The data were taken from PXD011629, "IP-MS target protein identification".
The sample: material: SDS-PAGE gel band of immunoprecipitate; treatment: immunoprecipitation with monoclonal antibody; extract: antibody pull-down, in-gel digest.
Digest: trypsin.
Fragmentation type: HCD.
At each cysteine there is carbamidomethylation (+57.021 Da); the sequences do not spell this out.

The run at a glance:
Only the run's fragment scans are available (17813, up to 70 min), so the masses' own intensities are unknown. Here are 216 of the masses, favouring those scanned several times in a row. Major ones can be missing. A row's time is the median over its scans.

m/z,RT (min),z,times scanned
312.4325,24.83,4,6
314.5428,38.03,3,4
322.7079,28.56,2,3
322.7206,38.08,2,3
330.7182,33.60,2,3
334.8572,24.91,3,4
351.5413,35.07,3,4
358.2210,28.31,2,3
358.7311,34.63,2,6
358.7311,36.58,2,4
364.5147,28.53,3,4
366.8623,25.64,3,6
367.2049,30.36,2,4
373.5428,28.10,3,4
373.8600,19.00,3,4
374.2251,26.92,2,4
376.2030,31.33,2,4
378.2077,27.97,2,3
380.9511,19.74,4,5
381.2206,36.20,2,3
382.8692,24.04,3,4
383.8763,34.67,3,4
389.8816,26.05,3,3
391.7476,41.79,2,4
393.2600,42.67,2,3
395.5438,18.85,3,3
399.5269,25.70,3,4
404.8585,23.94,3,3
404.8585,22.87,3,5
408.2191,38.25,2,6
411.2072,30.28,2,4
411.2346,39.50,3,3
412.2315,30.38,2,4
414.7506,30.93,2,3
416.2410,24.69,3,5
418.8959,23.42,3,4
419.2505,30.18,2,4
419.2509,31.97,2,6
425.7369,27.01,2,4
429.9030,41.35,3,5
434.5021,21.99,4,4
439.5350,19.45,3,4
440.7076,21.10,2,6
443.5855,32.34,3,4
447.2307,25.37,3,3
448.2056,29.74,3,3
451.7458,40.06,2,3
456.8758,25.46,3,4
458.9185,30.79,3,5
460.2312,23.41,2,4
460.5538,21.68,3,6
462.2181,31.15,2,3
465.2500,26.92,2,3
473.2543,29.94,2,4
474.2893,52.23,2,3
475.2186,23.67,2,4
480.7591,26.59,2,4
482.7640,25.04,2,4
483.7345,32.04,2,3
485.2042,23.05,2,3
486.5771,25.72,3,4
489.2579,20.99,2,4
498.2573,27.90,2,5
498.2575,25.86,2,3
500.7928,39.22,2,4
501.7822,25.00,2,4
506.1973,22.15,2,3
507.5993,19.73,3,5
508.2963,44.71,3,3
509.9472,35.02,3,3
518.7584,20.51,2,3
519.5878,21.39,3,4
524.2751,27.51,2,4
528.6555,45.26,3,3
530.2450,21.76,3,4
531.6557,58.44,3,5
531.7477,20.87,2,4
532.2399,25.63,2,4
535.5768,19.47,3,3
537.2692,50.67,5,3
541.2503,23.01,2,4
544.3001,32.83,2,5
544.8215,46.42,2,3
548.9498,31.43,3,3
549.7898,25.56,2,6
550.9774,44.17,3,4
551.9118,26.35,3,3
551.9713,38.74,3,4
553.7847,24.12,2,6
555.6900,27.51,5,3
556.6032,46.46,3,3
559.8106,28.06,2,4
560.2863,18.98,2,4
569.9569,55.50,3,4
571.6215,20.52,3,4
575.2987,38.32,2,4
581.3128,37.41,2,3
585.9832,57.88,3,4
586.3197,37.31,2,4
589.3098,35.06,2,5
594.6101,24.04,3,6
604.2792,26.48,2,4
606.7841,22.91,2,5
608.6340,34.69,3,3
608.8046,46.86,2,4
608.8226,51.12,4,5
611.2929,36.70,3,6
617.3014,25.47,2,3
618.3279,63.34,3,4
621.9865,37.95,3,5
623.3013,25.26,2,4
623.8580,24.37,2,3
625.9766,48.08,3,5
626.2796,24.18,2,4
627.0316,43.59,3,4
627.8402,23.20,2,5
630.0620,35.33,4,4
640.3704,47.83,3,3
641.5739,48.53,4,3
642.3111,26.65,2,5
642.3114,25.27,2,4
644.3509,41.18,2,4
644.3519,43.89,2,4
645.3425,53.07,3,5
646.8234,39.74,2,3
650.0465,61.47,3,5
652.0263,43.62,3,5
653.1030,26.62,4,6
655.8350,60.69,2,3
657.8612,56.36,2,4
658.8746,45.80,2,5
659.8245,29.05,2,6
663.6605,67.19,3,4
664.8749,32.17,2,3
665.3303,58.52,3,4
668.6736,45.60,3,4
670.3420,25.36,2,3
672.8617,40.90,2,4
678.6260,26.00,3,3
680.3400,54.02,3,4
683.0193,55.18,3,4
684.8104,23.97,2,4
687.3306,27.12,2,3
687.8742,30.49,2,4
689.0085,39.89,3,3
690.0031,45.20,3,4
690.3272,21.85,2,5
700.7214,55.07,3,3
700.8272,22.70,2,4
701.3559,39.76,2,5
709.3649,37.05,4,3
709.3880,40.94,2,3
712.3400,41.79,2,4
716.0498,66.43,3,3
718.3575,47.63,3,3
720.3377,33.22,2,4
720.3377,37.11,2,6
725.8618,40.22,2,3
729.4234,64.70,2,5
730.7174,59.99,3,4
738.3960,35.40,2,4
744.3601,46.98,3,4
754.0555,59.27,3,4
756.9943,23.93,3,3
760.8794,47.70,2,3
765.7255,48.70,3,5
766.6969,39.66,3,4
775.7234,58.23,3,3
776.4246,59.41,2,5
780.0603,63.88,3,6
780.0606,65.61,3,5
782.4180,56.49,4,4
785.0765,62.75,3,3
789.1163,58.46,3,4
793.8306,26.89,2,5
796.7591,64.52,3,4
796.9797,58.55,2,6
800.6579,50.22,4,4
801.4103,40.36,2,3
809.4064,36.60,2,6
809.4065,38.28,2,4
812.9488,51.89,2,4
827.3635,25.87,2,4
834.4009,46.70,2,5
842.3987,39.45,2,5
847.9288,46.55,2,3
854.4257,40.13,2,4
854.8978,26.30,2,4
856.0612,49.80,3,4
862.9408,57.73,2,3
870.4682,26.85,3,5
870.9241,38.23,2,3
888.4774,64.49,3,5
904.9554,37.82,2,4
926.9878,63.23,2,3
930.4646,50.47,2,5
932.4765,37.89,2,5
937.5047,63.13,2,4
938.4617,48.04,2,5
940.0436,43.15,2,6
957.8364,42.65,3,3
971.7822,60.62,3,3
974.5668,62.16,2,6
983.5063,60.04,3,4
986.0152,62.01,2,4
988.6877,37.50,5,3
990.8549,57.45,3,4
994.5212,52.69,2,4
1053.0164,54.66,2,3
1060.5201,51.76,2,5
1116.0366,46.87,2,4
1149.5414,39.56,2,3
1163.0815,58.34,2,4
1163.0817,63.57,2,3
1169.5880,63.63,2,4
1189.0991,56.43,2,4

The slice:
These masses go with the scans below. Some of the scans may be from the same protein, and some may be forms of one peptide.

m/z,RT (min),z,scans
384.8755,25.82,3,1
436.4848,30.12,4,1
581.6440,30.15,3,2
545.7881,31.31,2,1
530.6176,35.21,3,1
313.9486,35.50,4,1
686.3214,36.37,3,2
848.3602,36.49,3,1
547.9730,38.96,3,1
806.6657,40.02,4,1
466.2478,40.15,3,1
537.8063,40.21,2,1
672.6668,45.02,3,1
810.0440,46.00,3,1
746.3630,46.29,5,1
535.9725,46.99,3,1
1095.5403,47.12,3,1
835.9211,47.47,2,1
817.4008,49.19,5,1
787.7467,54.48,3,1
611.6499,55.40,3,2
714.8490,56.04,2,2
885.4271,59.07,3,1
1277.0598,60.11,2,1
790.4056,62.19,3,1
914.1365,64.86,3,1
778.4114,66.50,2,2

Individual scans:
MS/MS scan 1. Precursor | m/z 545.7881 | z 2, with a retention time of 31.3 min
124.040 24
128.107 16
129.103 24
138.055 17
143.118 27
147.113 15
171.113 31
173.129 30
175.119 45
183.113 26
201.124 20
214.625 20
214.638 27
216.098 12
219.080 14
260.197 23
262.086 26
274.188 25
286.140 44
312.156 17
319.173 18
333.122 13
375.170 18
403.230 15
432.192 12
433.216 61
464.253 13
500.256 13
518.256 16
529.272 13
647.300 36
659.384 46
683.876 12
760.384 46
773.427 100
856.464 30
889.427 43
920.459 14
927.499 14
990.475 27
Fragment assignments: 175.119 (y1 +R); 319.173 (y3 +SG); 433.216 (y4 +N); 659.384 (y6 +IL); 773.427 (y7 +N); 920.459 (y8 +M[Oxidation]); 171.113 (b2 +VA); 432.192 (b4 +M[Oxidation]N); 529.272 (y5-NH3); 856.464 (y8-CH4SO); 927.499 (y9-CH4SO); 143.118 (a2); 333.122 (internal AM[Oxidation]N); 375.170 (internal M[Oxidation]NI)
ID: VAM[Oxidation]NILNSGR
ID confidence: confident, 99%

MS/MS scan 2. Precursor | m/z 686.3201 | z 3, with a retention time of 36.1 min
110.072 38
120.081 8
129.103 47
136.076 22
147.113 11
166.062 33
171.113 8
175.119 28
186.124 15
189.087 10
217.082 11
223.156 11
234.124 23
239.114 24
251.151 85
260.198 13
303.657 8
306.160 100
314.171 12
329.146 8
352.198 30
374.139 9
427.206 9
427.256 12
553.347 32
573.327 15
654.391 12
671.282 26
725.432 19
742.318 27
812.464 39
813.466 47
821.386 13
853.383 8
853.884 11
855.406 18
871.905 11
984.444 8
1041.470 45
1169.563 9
Fragment assignments: 175.119 (y1 +R); 306.160 (y2 +M); 671.282 (y5 +SYD); 742.318 (y6 +A); 855.406 (y7 +L); 984.444 (y8 +E); 1041.470 (y9 +G); 1169.563 (y10 +K); 853.383 (y14++); 251.151 (b2 +IH); 352.198 (b3 +T); 821.386 (y14-CH4SO++); 223.156 (a2); 186.124 (internal KG); 239.114 (internal HT); 314.171 (internal ELA); 374.139 (internal PM[Oxidation]E); 110.072 (immonium H); 136.076 (immonium Y); 853.884 (y14++ isotope)
ID: IHTPM[Oxidation]EYKGELASYDMR
ID confidence: confident, 99%
Looks chimeric with: SEDNLSATPPALR (2+, m/z 685.85): 217.082 (b2); 553.347 (y5); 654.391 (y6); 725.432 (y7); 812.464 (y8)

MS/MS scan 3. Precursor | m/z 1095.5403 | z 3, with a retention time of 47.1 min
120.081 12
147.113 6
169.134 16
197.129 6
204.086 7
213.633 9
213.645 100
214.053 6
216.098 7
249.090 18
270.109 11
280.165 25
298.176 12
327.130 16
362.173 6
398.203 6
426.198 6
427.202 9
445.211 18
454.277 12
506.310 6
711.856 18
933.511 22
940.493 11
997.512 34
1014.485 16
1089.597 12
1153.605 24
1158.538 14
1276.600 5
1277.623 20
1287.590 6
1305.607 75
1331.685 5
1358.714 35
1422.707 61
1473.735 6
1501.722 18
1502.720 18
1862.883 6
Fragment assignments: 147.113 (y1 +K); 454.277 (y4 +HAV); 940.493 (y8); 997.512 (y9 +G); 1153.605 (y11 +GV); 1422.707 (y14 +PGD); 711.856 (y14++); 216.098 (b2 +SQ); 1014.485 (b9); 1158.538 (b11 +GS); 1305.607 (b12 +F); 1501.722 (b14 +PV); 1862.883 (b17 +TM[Oxidation]L); 933.511 (y9-CH4SO); 1089.597 (y11-CH4SO); 1358.714 (y14-CH4SO); 270.109 (b3-NH3); 1287.590 (b12-H2O); 1473.735 (a14); 169.134 (internal PV-CO); 197.129 (internal PV); 249.090 (internal TM[Oxidation]); 280.165 (internal PVT-H2O); 298.176 (internal PVT); 327.130 (internal PGDG); 362.173 (internal TM[Oxidation]L); 426.198 (internal PGDGV); 445.211 (internal PVTM[Oxidation]); 120.081 (immonium F); 1502.720 (b14 isotope)
ID: SQAEDVRVEGSFPVTM[Oxidation]LPGDGVGPELM[Oxidation]HAVK
ID confidence: probable, 90%

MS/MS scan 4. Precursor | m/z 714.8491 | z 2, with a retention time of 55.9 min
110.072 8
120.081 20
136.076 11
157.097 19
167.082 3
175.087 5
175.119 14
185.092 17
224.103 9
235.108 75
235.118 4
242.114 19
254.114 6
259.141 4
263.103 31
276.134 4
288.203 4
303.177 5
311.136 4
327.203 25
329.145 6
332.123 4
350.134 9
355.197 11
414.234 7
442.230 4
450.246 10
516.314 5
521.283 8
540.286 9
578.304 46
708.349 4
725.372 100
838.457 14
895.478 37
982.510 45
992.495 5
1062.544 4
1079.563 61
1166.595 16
Fragment assignments: 175.119 (y1 +R); 303.177 (y2 +Q); 450.246 (y3 +F); 521.283 (y4 +A); 578.304 (y5 +G); 725.372 (y6 +F); 838.457 (y7 +I); 895.478 (y8 +G); 982.510 (y9 +S); 1079.563 (y10 +P); 540.286 (y10++); 1166.595 (y11 +S); 263.103 (b2 +DF); 350.134 (b3 +S); 708.349 (y6-NH3); 1062.544 (y10-NH3); 332.123 (b3-H2O); 235.108 (a2); 157.097 (internal SP-CO); 167.082 (internal SP-H2O); 185.092 (internal SP); 224.103 (internal PSG-H2O); 242.114 (internal PSG); 276.134 (internal FQ); 329.145 (internal SPSG); 355.197 (internal PSGI); 120.081 (immonium F)
ID: DFSPSGIFGAFQR
ID confidence: confident, 99%

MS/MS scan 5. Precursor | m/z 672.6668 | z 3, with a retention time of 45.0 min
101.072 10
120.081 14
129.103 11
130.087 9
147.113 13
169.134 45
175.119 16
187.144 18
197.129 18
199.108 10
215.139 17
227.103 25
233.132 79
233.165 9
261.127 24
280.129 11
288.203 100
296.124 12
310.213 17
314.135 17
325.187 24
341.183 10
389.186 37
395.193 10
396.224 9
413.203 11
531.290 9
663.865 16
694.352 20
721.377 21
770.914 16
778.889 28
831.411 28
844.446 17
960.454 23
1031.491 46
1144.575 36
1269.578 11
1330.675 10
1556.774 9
Fragment assignments: 175.119 (y1 +R); 288.203 (y2 +L); 531.290 (y4 +QD); 694.352 (y5 +Y); 831.411 (y6 +H); 960.454 (y7 +E); 1031.491 (y8 +A); 1144.575 (y9 +L); 1330.675 (y11 +SV); 1556.774 (y13 +PE); 778.889 (y13++); 261.127 (b2 +M[Oxidation]L); 389.186 (b3 +Q); 197.129 (b2-CH4SO); 325.187 (b3-CH4SO); 396.224 (b4-CH4SO); 233.132 (a2); 199.108 (internal PE-CO); 227.103 (internal PE); 296.124 (internal PES-H2O); 314.135 (internal PES); 413.203 (internal PESV); 101.072 (immonium Q)
ID: M[Oxidation]LQAPESVLAEHYQDLR
ID confidence: confident, 99%

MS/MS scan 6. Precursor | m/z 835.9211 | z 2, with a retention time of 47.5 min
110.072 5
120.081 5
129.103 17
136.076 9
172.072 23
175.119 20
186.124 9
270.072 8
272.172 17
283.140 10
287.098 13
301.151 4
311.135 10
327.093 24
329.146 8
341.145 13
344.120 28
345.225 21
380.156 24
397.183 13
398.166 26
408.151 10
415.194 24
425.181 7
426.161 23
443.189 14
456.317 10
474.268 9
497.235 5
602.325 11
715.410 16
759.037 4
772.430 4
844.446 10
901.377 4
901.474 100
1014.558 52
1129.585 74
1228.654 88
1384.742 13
Fragment assignments: 175.119 (y1 +R); 345.225 (y3 +GL); 474.268 (y4 +E); 602.325 (y5 +Q); 715.410 (y6 +L); 844.446 (y7 +E); 901.474 (y8 +G); 1014.558 (y9 +I); 1129.585 (y10 +D); 1228.654 (y11 +V); 1384.742 (y13 +GV); 172.072 (b2 +NG); 287.098 (b3 +D); 344.120 (b4 +G); 443.189 (b5 +V); 270.072 (b3-NH3); 327.093 (b4-NH3); 425.181 (b5-H2O); 426.161 (b5-NH3); 415.194 (a5); 329.146 (internal GDGV)
ID: NGDGVVDIGELQEGLR
ID confidence: confident, 99%

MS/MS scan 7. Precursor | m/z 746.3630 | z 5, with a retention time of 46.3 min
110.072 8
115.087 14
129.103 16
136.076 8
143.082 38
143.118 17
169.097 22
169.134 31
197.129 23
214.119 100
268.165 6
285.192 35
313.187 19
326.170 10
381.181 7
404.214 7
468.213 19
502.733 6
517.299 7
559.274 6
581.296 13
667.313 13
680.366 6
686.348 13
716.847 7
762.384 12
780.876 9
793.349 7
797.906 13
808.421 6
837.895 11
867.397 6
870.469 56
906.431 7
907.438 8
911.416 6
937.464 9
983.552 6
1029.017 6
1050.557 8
Fragment assignments: 381.181 (y3 +SM[Oxidation]K); 468.213 (y4 +S); 581.296 (y5 +L); 680.366 (y6 +V); 808.421 (y7 +Q); 937.464 (y8 +E); 1050.557 (y9 +L); 762.384 (y13++); 797.906 (y14++ +A); 143.082 (b2 +AA); 214.119 (b3 +A); 313.187 (b4 +V); 129.103 (y1-H2O); 404.214 (y4-CH4SO); 517.299 (y5-CH4SO); 115.087 (a2); 285.192 (a4); 169.134 (internal VP-CO); 197.129 (internal VP); 268.165 (internal AVP); 326.170 (internal PVE); 110.072 (immonium H)
ID: AAAVPVEFQEHHLSEVQNM[Oxidation]ASEEKLEQVLSSM[Oxidation]K
ID confidence: probable, 90%

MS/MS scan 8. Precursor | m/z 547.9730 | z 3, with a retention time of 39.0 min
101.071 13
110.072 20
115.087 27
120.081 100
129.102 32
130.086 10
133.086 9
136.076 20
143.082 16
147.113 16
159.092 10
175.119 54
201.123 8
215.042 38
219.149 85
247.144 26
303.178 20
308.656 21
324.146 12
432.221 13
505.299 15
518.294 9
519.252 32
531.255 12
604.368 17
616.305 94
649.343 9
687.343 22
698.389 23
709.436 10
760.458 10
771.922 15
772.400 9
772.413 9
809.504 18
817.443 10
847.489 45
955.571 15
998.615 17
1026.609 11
Fragment assignments: 175.119 (y1 +R); 303.178 (y3 +GA); 432.221 (y4 +E); 519.252 (y5 +S); 616.305 (y6 +P); 308.656 (y6++); 687.343 (y7 +A); 698.389 (y13++); 771.922 (y14++ +F); 247.144 (b2 +VF); 955.571 (b8); 1026.609 (b9 +A); 709.436 (b6-NH3); 809.504 (b7-H2O); 505.299 (b9-NH3++); 219.149 (a2); 998.615 (a9); 101.071 (immonium Q); 120.081 (immonium F)
ID: VFLRPLTQAPSEGAR
ID confidence: confident, 99%

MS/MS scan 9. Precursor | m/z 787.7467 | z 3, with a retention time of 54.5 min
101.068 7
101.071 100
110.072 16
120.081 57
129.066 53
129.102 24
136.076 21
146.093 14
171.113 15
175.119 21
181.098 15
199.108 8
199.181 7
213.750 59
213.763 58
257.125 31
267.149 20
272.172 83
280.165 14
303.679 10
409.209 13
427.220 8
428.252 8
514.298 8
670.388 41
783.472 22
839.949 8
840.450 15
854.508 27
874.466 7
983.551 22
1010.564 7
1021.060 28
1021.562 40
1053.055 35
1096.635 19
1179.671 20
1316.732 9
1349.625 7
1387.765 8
Fragment assignments: 175.119 (y1 +R); 272.172 (y2 +P); 514.298 (y4 +LE); 670.388 (y6 +GV); 783.472 (y7 +L); 854.508 (y8 +A); 983.551 (y9 +E); 1096.635 (y10 +I); 839.949 (y16++); 1053.055 (y20++); 129.066 (b2 +GA); 257.125 (b3 +Q); 1179.671 (y11-CH4SO); 1316.732 (y12-CH4SO); 1387.765 (y13-CH4SO); 1021.060 (y20-CH4SO++); 101.071 (a2); 171.113 (internal VA); 181.098 (internal PT-H2O); 199.108 (internal PT); 427.220 (internal PTVE); 110.072 (immonium H); 840.450 (y16++ isotope); 1021.562 (y20-CH4SO++ isotope)
ID: GAQPTVEAGVAHM[Oxidation]IEALGVLEPR
ID confidence: confident, 99%

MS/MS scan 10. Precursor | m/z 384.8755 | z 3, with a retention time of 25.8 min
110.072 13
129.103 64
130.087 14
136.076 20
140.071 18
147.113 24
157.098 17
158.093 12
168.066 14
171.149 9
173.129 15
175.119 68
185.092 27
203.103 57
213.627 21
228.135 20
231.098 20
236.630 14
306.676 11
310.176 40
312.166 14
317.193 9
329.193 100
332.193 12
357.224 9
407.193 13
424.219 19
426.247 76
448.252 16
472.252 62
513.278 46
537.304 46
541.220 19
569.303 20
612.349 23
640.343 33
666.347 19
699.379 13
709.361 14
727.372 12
Fragment assignments: 175.119 (y1 +R); 329.193 (y3 +PG); 426.247 (y4 +P); 213.627 (y4++); 513.278 (y5 +S); 357.224 (b3 +SLR); 472.252 (b4 +D); 236.630 (b4++); 569.303 (b5 +P); 640.343 (b6 +A); 727.372 (b7 +S); 158.093 (y1-NH3); 312.166 (y3-NH3); 709.361 (b7-H2O); 173.129 (a2); 612.349 (a6); 699.379 (a7); 157.098 (internal SP-CO); 185.092 (internal SP)
ID: SLRDPASPPGR
ID confidence: confident, 99%

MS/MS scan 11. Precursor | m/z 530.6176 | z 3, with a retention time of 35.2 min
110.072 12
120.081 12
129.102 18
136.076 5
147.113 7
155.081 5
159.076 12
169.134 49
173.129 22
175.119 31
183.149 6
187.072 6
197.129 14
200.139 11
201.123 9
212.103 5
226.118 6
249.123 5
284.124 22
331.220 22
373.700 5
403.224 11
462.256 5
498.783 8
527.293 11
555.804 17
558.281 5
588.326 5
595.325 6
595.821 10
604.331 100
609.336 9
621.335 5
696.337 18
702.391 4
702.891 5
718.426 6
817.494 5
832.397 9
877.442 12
Fragment assignments: 175.119 (y1 +R); 331.220 (y2 +R); 498.783 (y9++); 527.293 (y10++ +G); 555.804 (y11++ +G); 604.331 (y12++ +P); 702.391 (y14++ +PV); 187.072 (b2 +DA); 284.124 (b3 +P); 595.325 (y12-H2O++); 595.821 (y12-NH3++); 159.076 (a2); 155.081 (internal PG); 169.134 (internal PV-CO); 173.129 (internal LS-CO); 197.129 (internal PV); 201.123 (internal LS); 212.103 (internal PGG); 702.891 (y14++ isotope)
ID: DAPVPGGPGPVLSDRR
ID confidence: confident, 99%

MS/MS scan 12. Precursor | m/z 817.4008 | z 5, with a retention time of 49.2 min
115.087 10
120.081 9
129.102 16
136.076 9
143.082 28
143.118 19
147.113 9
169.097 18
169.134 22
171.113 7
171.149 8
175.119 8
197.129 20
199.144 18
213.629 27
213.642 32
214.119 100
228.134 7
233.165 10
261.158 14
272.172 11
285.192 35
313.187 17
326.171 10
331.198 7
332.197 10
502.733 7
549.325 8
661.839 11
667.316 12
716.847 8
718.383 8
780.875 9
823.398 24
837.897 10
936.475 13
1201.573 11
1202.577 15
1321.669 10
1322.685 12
Against scan 7, the neutral mass is about 355.19 Da heavier. Recurring here: that scan's b2, b3 and b4. Shifted by that mass: scan 7's y4 to 823.398 (y7 here), y5 to 936.475 (y8 here).
Fragment assignments: 147.113 (y1 +K); 261.158 (y2 +N); 823.398 (y7); 936.475 (y8 +L); 143.082 (b2 +AA); 214.119 (b3 +A); 313.187 (b4 +V); 129.102 (y1-H2O); 115.087 (a2); 285.192 (a4); 326.171 (internal PVE); 120.081 (immonium F)
ID: AAAVPVEFQEHHLSEVQNM[Oxidation]ASEEKLEQVLSSMKENK
ID confidence: possible, 55%
Other contenders: something unlisted [possible, 45%]

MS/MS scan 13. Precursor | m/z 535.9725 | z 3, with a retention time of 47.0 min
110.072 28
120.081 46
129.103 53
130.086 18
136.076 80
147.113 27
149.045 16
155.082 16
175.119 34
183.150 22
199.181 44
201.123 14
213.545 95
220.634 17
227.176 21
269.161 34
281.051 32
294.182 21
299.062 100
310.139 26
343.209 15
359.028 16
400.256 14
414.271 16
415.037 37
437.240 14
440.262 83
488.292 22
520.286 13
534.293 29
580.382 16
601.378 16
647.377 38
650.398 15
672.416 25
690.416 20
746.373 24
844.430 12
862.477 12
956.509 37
Fragment assignments: 175.119 (y1 +R); 343.209 (y3 +PA); 440.262 (y4 +P); 220.634 (y4++); 269.161 (y5++ +P); 650.398 (y6 +L); 862.477 (y8 +PD); 534.293 (b5); 647.377 (b6 +L); 956.509 (b9 +PPD); 520.286 (y5-NH3); 183.150 (a2); 310.139 (internal PPD); 437.240 (internal PPEL)
ID: IPPPELPPDLPPPAR
ID confidence: confident, 99%

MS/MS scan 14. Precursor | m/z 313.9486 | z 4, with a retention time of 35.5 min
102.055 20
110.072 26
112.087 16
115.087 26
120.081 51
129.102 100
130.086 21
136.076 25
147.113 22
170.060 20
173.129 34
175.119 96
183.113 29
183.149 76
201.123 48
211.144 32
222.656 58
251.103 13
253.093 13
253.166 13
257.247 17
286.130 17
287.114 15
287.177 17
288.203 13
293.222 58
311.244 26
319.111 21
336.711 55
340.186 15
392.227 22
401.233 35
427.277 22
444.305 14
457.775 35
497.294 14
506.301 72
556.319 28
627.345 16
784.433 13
Fragment assignments: 175.119 (y1 +R); 444.305 (y3 +LR); 222.656 (y3++); 287.177 (y4++ +E); 336.711 (y5++ +V); 401.233 (y6++ +E); 457.775 (y7++ +L); 506.301 (y8++ +P); 427.277 (y3-NH3); 556.319 (y4-NH3); 784.433 (y6-NH3); 392.227 (y6-H2O++); 497.294 (y8-H2O++); 311.244 (a3); 183.149 (internal PL-CO); 211.144 (internal PL); 340.186 (internal PLE); 102.055 (immonium E); 112.087 (immonium R-NH3)
ID: LKPLEVELRR
ID confidence: confident, 99%

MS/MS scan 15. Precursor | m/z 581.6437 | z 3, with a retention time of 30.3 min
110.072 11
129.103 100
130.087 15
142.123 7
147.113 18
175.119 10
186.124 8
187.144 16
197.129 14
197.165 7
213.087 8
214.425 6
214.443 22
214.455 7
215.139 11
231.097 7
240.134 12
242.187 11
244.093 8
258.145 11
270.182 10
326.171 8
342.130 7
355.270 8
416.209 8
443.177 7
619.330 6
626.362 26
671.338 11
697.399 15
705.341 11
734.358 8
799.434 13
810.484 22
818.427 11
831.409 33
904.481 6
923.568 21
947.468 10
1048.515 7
Fragment assignments: 147.113 (y1 +K); 619.330 (y5); 734.358 (y6 +D); 831.409 (y7 +P); 416.209 (y7++); 242.187 (b2 +KI); 671.338 (b6); 799.434 (b7 +K); 129.103 (y1-H2O); 130.087 (y1-NH3); 258.145 (y2-H2O); 326.171 (internal IPD); 342.130 (internal PDE); 443.177 (internal PDET)
ID: KIDQEGKIPDETLEK
ID confidence: confident, 99%

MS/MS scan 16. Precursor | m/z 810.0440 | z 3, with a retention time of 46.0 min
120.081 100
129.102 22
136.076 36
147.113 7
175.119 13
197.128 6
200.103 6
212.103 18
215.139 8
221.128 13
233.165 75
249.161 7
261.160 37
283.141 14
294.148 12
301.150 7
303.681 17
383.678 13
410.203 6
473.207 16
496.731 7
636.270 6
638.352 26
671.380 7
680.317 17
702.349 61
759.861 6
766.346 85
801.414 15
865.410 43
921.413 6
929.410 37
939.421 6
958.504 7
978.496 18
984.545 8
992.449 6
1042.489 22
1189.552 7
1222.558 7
Fragment assignments: 147.113 (y1 +K); 766.346 (y6); 383.678 (y6++); 929.410 (y7 +Y); 1042.489 (y8 +I); 1189.552 (y9 +F); 261.160 (b2 +FI); 939.421 (b10); 129.102 (y1-H2O); 921.413 (b10-H2O); 992.449 (b11-H2O); 1222.558 (b13-NH3); 233.165 (a2); 200.103 (internal AQ); 283.141 (internal TAQ-H2O); 301.150 (internal TAQ); 120.081 (immonium F); 136.076 (immonium Y)
ID: FISGSM[Oxidation]AGATAQTFIYPM[Dioxidation]EVMK
ID confidence: unlikely, 25%
Other contenders: FISGSM[Oxidation]AGATAQTFIYPMEVM[Dioxidation]K [unlikely, 15%]; something unlisted [possible, 60%]
The fragments leave the site open.

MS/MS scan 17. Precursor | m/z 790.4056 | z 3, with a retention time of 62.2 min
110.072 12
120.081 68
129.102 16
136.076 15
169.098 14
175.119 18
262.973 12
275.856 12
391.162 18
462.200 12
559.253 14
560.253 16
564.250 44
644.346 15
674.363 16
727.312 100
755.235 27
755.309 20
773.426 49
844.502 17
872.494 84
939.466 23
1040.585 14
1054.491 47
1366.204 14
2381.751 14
Fragment assignments: 175.119 (y1 +R); 564.250 (y4 +GW[Dioxidation]N); 727.312 (y5 +Y); 939.466 (y7 +LV); 1054.491 (y8 +D); 674.363 (b5); 773.426 (b6 +V); 872.494 (b7 +V); 1040.585 (b9 +PA); 844.502 (a7); 169.098 (internal PA); 391.162 (internal FQD); 462.200 (internal AFQD); 559.253 (internal PAFQD); 120.081 (immonium F); 136.076 (immonium Y)
ID: FRLEQVVPAFQDLVYGW[Dioxidation]NR
ID confidence: probable, 85%
Other contenders: something unlisted [unlikely, 15%]

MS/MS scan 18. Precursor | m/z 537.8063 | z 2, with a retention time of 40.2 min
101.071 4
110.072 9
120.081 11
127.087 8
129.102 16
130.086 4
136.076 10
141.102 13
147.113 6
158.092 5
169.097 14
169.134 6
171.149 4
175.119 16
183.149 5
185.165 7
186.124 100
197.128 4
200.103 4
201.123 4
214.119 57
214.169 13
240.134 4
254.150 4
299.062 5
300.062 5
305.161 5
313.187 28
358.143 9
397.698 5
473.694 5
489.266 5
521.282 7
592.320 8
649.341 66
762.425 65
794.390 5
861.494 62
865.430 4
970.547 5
Fragment assignments: 175.119 (y1 +R); 521.282 (y4 +AQF); 592.320 (y5 +A); 649.341 (y6 +G); 762.425 (y7 +L); 861.494 (y8 +V); 214.119 (b2 +NV); 313.187 (b3 +V); 158.092 (y1-NH3); 305.161 (y2-NH3); 186.124 (a2); 200.103 (internal AQ); 101.071 (immonium Q); 120.081 (immonium F)
ID: NVVLGAAQFR
ID confidence: confident, 99%

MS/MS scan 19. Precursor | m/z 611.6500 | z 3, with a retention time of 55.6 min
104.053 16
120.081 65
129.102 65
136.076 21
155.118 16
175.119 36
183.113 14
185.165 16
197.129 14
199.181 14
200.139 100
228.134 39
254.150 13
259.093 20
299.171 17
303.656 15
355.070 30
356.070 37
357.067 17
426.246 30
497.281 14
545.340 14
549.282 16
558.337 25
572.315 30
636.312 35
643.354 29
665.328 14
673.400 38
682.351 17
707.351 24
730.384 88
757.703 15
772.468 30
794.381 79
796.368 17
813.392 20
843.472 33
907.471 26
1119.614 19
Fragment assignments: 175.119 (y1 +R); 549.282 (y4 +NM[Oxidation]L); 636.312 (y5 +S); 707.351 (y6 +A); 794.381 (y7 +S); 907.471 (y8 +L); 228.134 (b2 +NI); 299.171 (b3 +A); 682.351 (b7); 813.392 (b8 +M); 572.315 (y5-CH4SO); 643.354 (y6-CH4SO); 730.384 (y7-CH4SO); 843.472 (y8-CH4SO); 665.328 (b7-NH3); 796.368 (b8-NH3); 200.139 (a2); 104.053 (immonium M)
ID: NIANPTAMLLSASNM[Oxidation]LR
ID confidence: confident, 99%

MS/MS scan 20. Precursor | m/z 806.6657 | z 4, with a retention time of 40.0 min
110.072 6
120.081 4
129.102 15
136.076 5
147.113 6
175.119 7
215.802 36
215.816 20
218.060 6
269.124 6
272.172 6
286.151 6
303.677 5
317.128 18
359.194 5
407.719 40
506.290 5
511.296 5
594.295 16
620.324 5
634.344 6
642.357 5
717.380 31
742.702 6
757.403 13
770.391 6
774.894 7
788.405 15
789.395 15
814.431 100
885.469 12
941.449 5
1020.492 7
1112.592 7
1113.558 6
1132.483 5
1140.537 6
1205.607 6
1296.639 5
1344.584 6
Fragment assignments: 175.119 (y1 +R); 272.172 (y2 +P); 620.324 (y6); 717.380 (y7 +P); 359.194 (y7++); 814.431 (y8 +P); 407.719 (y8++); 885.469 (y9 +A); 1112.592 (y11 +NL); 286.151 (b2 +ER); 511.296 (b4 +PK); 634.344 (b11++); 1113.558 (b20++); 742.702 (b20+++); 1205.607 (b22++ +LA); 269.124 (b2-NH3); 642.357 (internal PGFQVL); 110.072 (immonium H); 120.081 (immonium F); 136.076 (immonium Y)
ID: ERPKPGFQVLDTTPYSHSANLAPPGPGHPR
ID confidence: probable, 90%

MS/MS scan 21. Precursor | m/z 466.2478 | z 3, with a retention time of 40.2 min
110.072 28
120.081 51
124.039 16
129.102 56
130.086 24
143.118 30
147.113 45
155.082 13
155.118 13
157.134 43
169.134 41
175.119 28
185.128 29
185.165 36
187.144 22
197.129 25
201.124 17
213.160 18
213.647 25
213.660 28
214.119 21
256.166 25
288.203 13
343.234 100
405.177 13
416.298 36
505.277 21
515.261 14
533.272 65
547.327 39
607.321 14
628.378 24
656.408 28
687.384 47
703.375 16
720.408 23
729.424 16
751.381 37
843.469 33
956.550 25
Fragment assignments: 147.113 (y1 +K); 343.234 (y3 +PV); 547.327 (y5 +GF); 751.381 (y7 +GM[Oxidation]); 533.272 (b5); 703.375 (b7 +IG); 129.102 (y1-H2O); 130.086 (y1-NH3); 687.384 (y7-CH4SO); 515.261 (b5-H2O); 505.277 (a5); 405.177 (internal FGEA); 120.081 (immonium F)
ID: KFGEAIGM[Oxidation]GFPVK
ID confidence: confident, 99%

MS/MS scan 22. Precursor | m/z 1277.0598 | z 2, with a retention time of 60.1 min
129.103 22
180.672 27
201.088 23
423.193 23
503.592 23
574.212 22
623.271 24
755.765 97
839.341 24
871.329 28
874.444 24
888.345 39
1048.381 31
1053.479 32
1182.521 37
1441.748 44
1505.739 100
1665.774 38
Fragment assignments: 423.193 (y3 +M[Oxidation]EK); 623.271 (y5 +AE); 839.341 (y7 +TD); 1053.479 (y9 +TL); 1182.521 (y10 +E); 1505.739 (y13 +PLL); 1665.774 (y14 +C); 574.212 (b6); 888.345 (b8 +QW); 1048.381 (b9 +C); 129.103 (y1-H2O); 1441.748 (y13-CH4SO); 871.329 (b8-NH3); 201.088 (internal AE)
ID: NTGDADQWCPLLETLTDAEM[Oxidation]EK
ID confidence: probable, 90%

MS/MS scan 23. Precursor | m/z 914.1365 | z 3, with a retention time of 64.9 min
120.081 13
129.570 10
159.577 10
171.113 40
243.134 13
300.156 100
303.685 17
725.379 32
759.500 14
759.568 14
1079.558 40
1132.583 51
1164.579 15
Fragment assignments: 725.379 (y6); 1079.558 (y10); 1164.579 (y20++); 171.113 (b2 +LG); 300.156 (b3 +E); 1132.583 (y20-CH4SO++); 243.134 (internal EL); 120.081 (immonium F)
ID: LGELPSWILM[Oxidation]RDFSPSGIFGAFQR
ID confidence: possible, 60%
Other contenders: something unlisted [possible, 40%]

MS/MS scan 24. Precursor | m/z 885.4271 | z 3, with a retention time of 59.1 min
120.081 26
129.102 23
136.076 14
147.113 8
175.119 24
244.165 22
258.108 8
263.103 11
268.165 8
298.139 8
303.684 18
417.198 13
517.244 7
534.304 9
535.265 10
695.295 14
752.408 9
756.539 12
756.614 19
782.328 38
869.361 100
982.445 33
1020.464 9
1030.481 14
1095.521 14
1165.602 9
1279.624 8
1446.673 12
Fragment assignments: 175.119 (y1 +R); 535.265 (y4 +SLC); 695.295 (y5 +C); 782.328 (y6 +S); 869.361 (y7 +S); 982.445 (y8 +L); 1095.521 (y9 +L); 417.198 (b4); 1020.464 (b10); 1446.673 (b14); 298.139 (b3-H2O); 517.244 (internal PGSFQ); 120.081 (immonium F)
ID: LSDTPGSFQSPSLEILLSSCSLCR
ID confidence: probable, 90%

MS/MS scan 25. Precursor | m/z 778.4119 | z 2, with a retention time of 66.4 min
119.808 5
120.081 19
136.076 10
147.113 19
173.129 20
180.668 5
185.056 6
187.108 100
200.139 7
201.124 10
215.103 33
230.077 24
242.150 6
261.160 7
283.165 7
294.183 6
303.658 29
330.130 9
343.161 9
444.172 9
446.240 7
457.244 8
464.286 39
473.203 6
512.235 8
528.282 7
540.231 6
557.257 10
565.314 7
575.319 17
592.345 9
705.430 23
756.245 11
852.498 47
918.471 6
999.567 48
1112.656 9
Fragment assignments: 147.113 (y1 +K); 464.286 (y4 +GFL); 592.345 (y5 +Q); 705.430 (y6 +L); 852.498 (y7 +F); 999.567 (y8 +F); 1112.656 (y9 +L); 215.103 (b2 +DV); 330.130 (b3 +D); 444.172 (b4 +N); 557.257 (b5 +L); 575.319 (y5-NH3); 540.231 (b5-NH3); 187.108 (a2); 230.077 (internal DN); 242.150 (internal LQ); 261.160 (internal LF); 343.161 (internal DNL); 446.240 (internal FLQG); 120.081 (immonium F)
ID: DVDNLFFLQGFLK
ID confidence: confident, 99%

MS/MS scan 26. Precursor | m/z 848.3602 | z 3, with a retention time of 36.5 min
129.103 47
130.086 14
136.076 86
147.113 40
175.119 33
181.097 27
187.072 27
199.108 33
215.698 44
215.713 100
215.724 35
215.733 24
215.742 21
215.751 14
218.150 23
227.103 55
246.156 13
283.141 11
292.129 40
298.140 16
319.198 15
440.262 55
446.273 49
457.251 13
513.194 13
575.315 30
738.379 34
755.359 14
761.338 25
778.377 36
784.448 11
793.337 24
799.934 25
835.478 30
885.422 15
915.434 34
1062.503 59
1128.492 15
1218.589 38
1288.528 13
Fragment assignments: 175.119 (y1 +R); 246.156 (y2 +A); 446.273 (y4 +SL); 575.315 (y5 +E); 738.379 (y6 +Y); 885.422 (y7 +M[Oxidation]); 1128.492 (y9 +DQ); 1288.528 (y10 +C); 793.337 (y13++ +PEA); 187.072 (b2 +EG); 761.338 (y13-CH4SO++); 513.194 (b5-H2O); 298.140 (internal AEP); 136.076 (immonium Y)
ID: EGENTQVAEPEACDQM[Oxidation]YESLAR
ID confidence: probable, 90%

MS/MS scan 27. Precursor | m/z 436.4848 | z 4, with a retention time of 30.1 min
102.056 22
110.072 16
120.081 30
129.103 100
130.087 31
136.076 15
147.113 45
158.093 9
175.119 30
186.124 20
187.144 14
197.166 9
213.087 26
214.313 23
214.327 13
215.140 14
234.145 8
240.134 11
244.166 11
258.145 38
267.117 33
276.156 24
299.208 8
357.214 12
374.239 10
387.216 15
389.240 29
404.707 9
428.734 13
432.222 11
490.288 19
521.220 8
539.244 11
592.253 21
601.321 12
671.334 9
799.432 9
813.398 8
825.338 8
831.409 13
The same neutral mass as scan 15, at another charge and at about the same time. Recurring here: that scan's b6, b7, y1 and y7.
Fragment assignments: 147.113 (y1 +K); 276.156 (y2 +E); 389.240 (y3 +L); 490.288 (y4 +T); 831.409 (y7 +PDE); 357.214 (b3 +KID); 671.334 (b6 +QEG); 799.432 (b7 +K); 129.103 (y1-H2O); 130.087 (y1-NH3); 258.145 (y2-H2O); 601.321 (y5-H2O); 813.398 (y7-H2O); 299.208 (internal GKI); 102.056 (immonium E)
ID: KIDQEGKIPDETLEK
ID confidence: confident, 99%

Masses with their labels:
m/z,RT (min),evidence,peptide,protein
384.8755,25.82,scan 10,SLRDPASPPGR,DENND4B
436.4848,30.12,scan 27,KIDQEGKIPDETLEK,ACAD9
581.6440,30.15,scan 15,KIDQEGKIPDETLEK,ACAD9
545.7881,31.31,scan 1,VAM[Oxidation]NILNSGR,ACAD9
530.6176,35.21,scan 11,DAPVPGGPGPVLSDRR,DENND4B
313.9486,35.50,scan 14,LKPLEVELRR,TMED10
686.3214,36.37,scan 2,IHTPM[Oxidation]EYKGELASYDMR,IDH3B
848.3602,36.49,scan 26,EGENTQVAEPEACDQM[Oxidation]YESLAR,UQCC2
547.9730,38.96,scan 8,VFLRPLTQAPSEGAR,DENND4B
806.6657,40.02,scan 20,ERPKPGFQVLDTTPYSHSANLAPPGPGHPR,DENND4B
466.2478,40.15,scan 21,KFGEAIGM[Oxidation]GFPVK,GTF2I
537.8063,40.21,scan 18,NVVLGAAQFR,DENND4B
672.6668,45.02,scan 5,M[Oxidation]LQAPESVLAEHYQDLR,NME4
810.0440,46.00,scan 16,FISGSM[Oxidation]AGATAQTFIYPM[Dioxidation]EVMK (only a guess),"SLC25A24, if the peptide is right"
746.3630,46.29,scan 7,AAAVPVEFQEHHLSEVQNM[Oxidation]ASEEKLEQVLSSM[Oxidation]K,IDH3B
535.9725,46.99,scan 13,IPPPELPPDLPPPAR,DENND4B
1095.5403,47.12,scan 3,SQAEDVRVEGSFPVTM[Oxidation]LPGDGVGPELM[Oxidation]HAVK,IDH3B
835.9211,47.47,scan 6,NGDGVVDIGELQEGLR,SLC25A24
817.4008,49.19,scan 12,AAAVPVEFQEHHLSEVQNM[Oxidation]ASEEKLEQVLSSMKENK (uncertain),"IDH3B, if the peptide is right"
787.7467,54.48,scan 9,GAQPTVEAGVAHM[Oxidation]IEALGVLEPR,DENND4B
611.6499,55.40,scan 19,NIANPTAMLLSASNM[Oxidation]LR,IDH3B
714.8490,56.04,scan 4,DFSPSGIFGAFQR,ATP5MF
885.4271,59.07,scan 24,LSDTPGSFQSPSLEILLSSCSLCR,DENND4B
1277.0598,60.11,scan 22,NTGDADQWCPLLETLTDAEM[Oxidation]EK,SMARCB1 (or a close relative)
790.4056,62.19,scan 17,FRLEQVVPAFQDLVYGW[Dioxidation]NR,EARS2
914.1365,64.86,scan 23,LGELPSWILM[Oxidation]RDFSPSGIFGAFQR (uncertain),"ATP5MF, if the peptide is right"
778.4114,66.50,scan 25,DVDNLFFLQGFLK,DENND4B

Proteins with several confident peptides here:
- Scans 1, 15 and 27: 2 peptides of Complex I assembly factor ACAD9, mitochondrial (ACAD9, Q9H845, Homo sapiens). These scans cover residues 86-100 and 295-304 of its 621 residues.
- Scans 2, 3, 7 and 19: 4 peptides of Isocitrate dehydrogenase [NAD] subunit beta, mitochondrial (IDH3B, O43837, Homo sapiens). These scans cover residues 38-68, 73-105, 115-131 and 318-334 of its 385 residues. Scan 12 may belong here too.
- Scans 8, 9, 10, 11, 13, 18, 20, 24 and 25: 9 peptides of DENN domain-containing protein 4B (DENND4B, O75064, Homo sapiens). These scans cover residues 113-142, 583-610, 879-888, 947-957, 969-991, 1076-1090, 1138-1161 and 1222-1237 of its 1496 residues.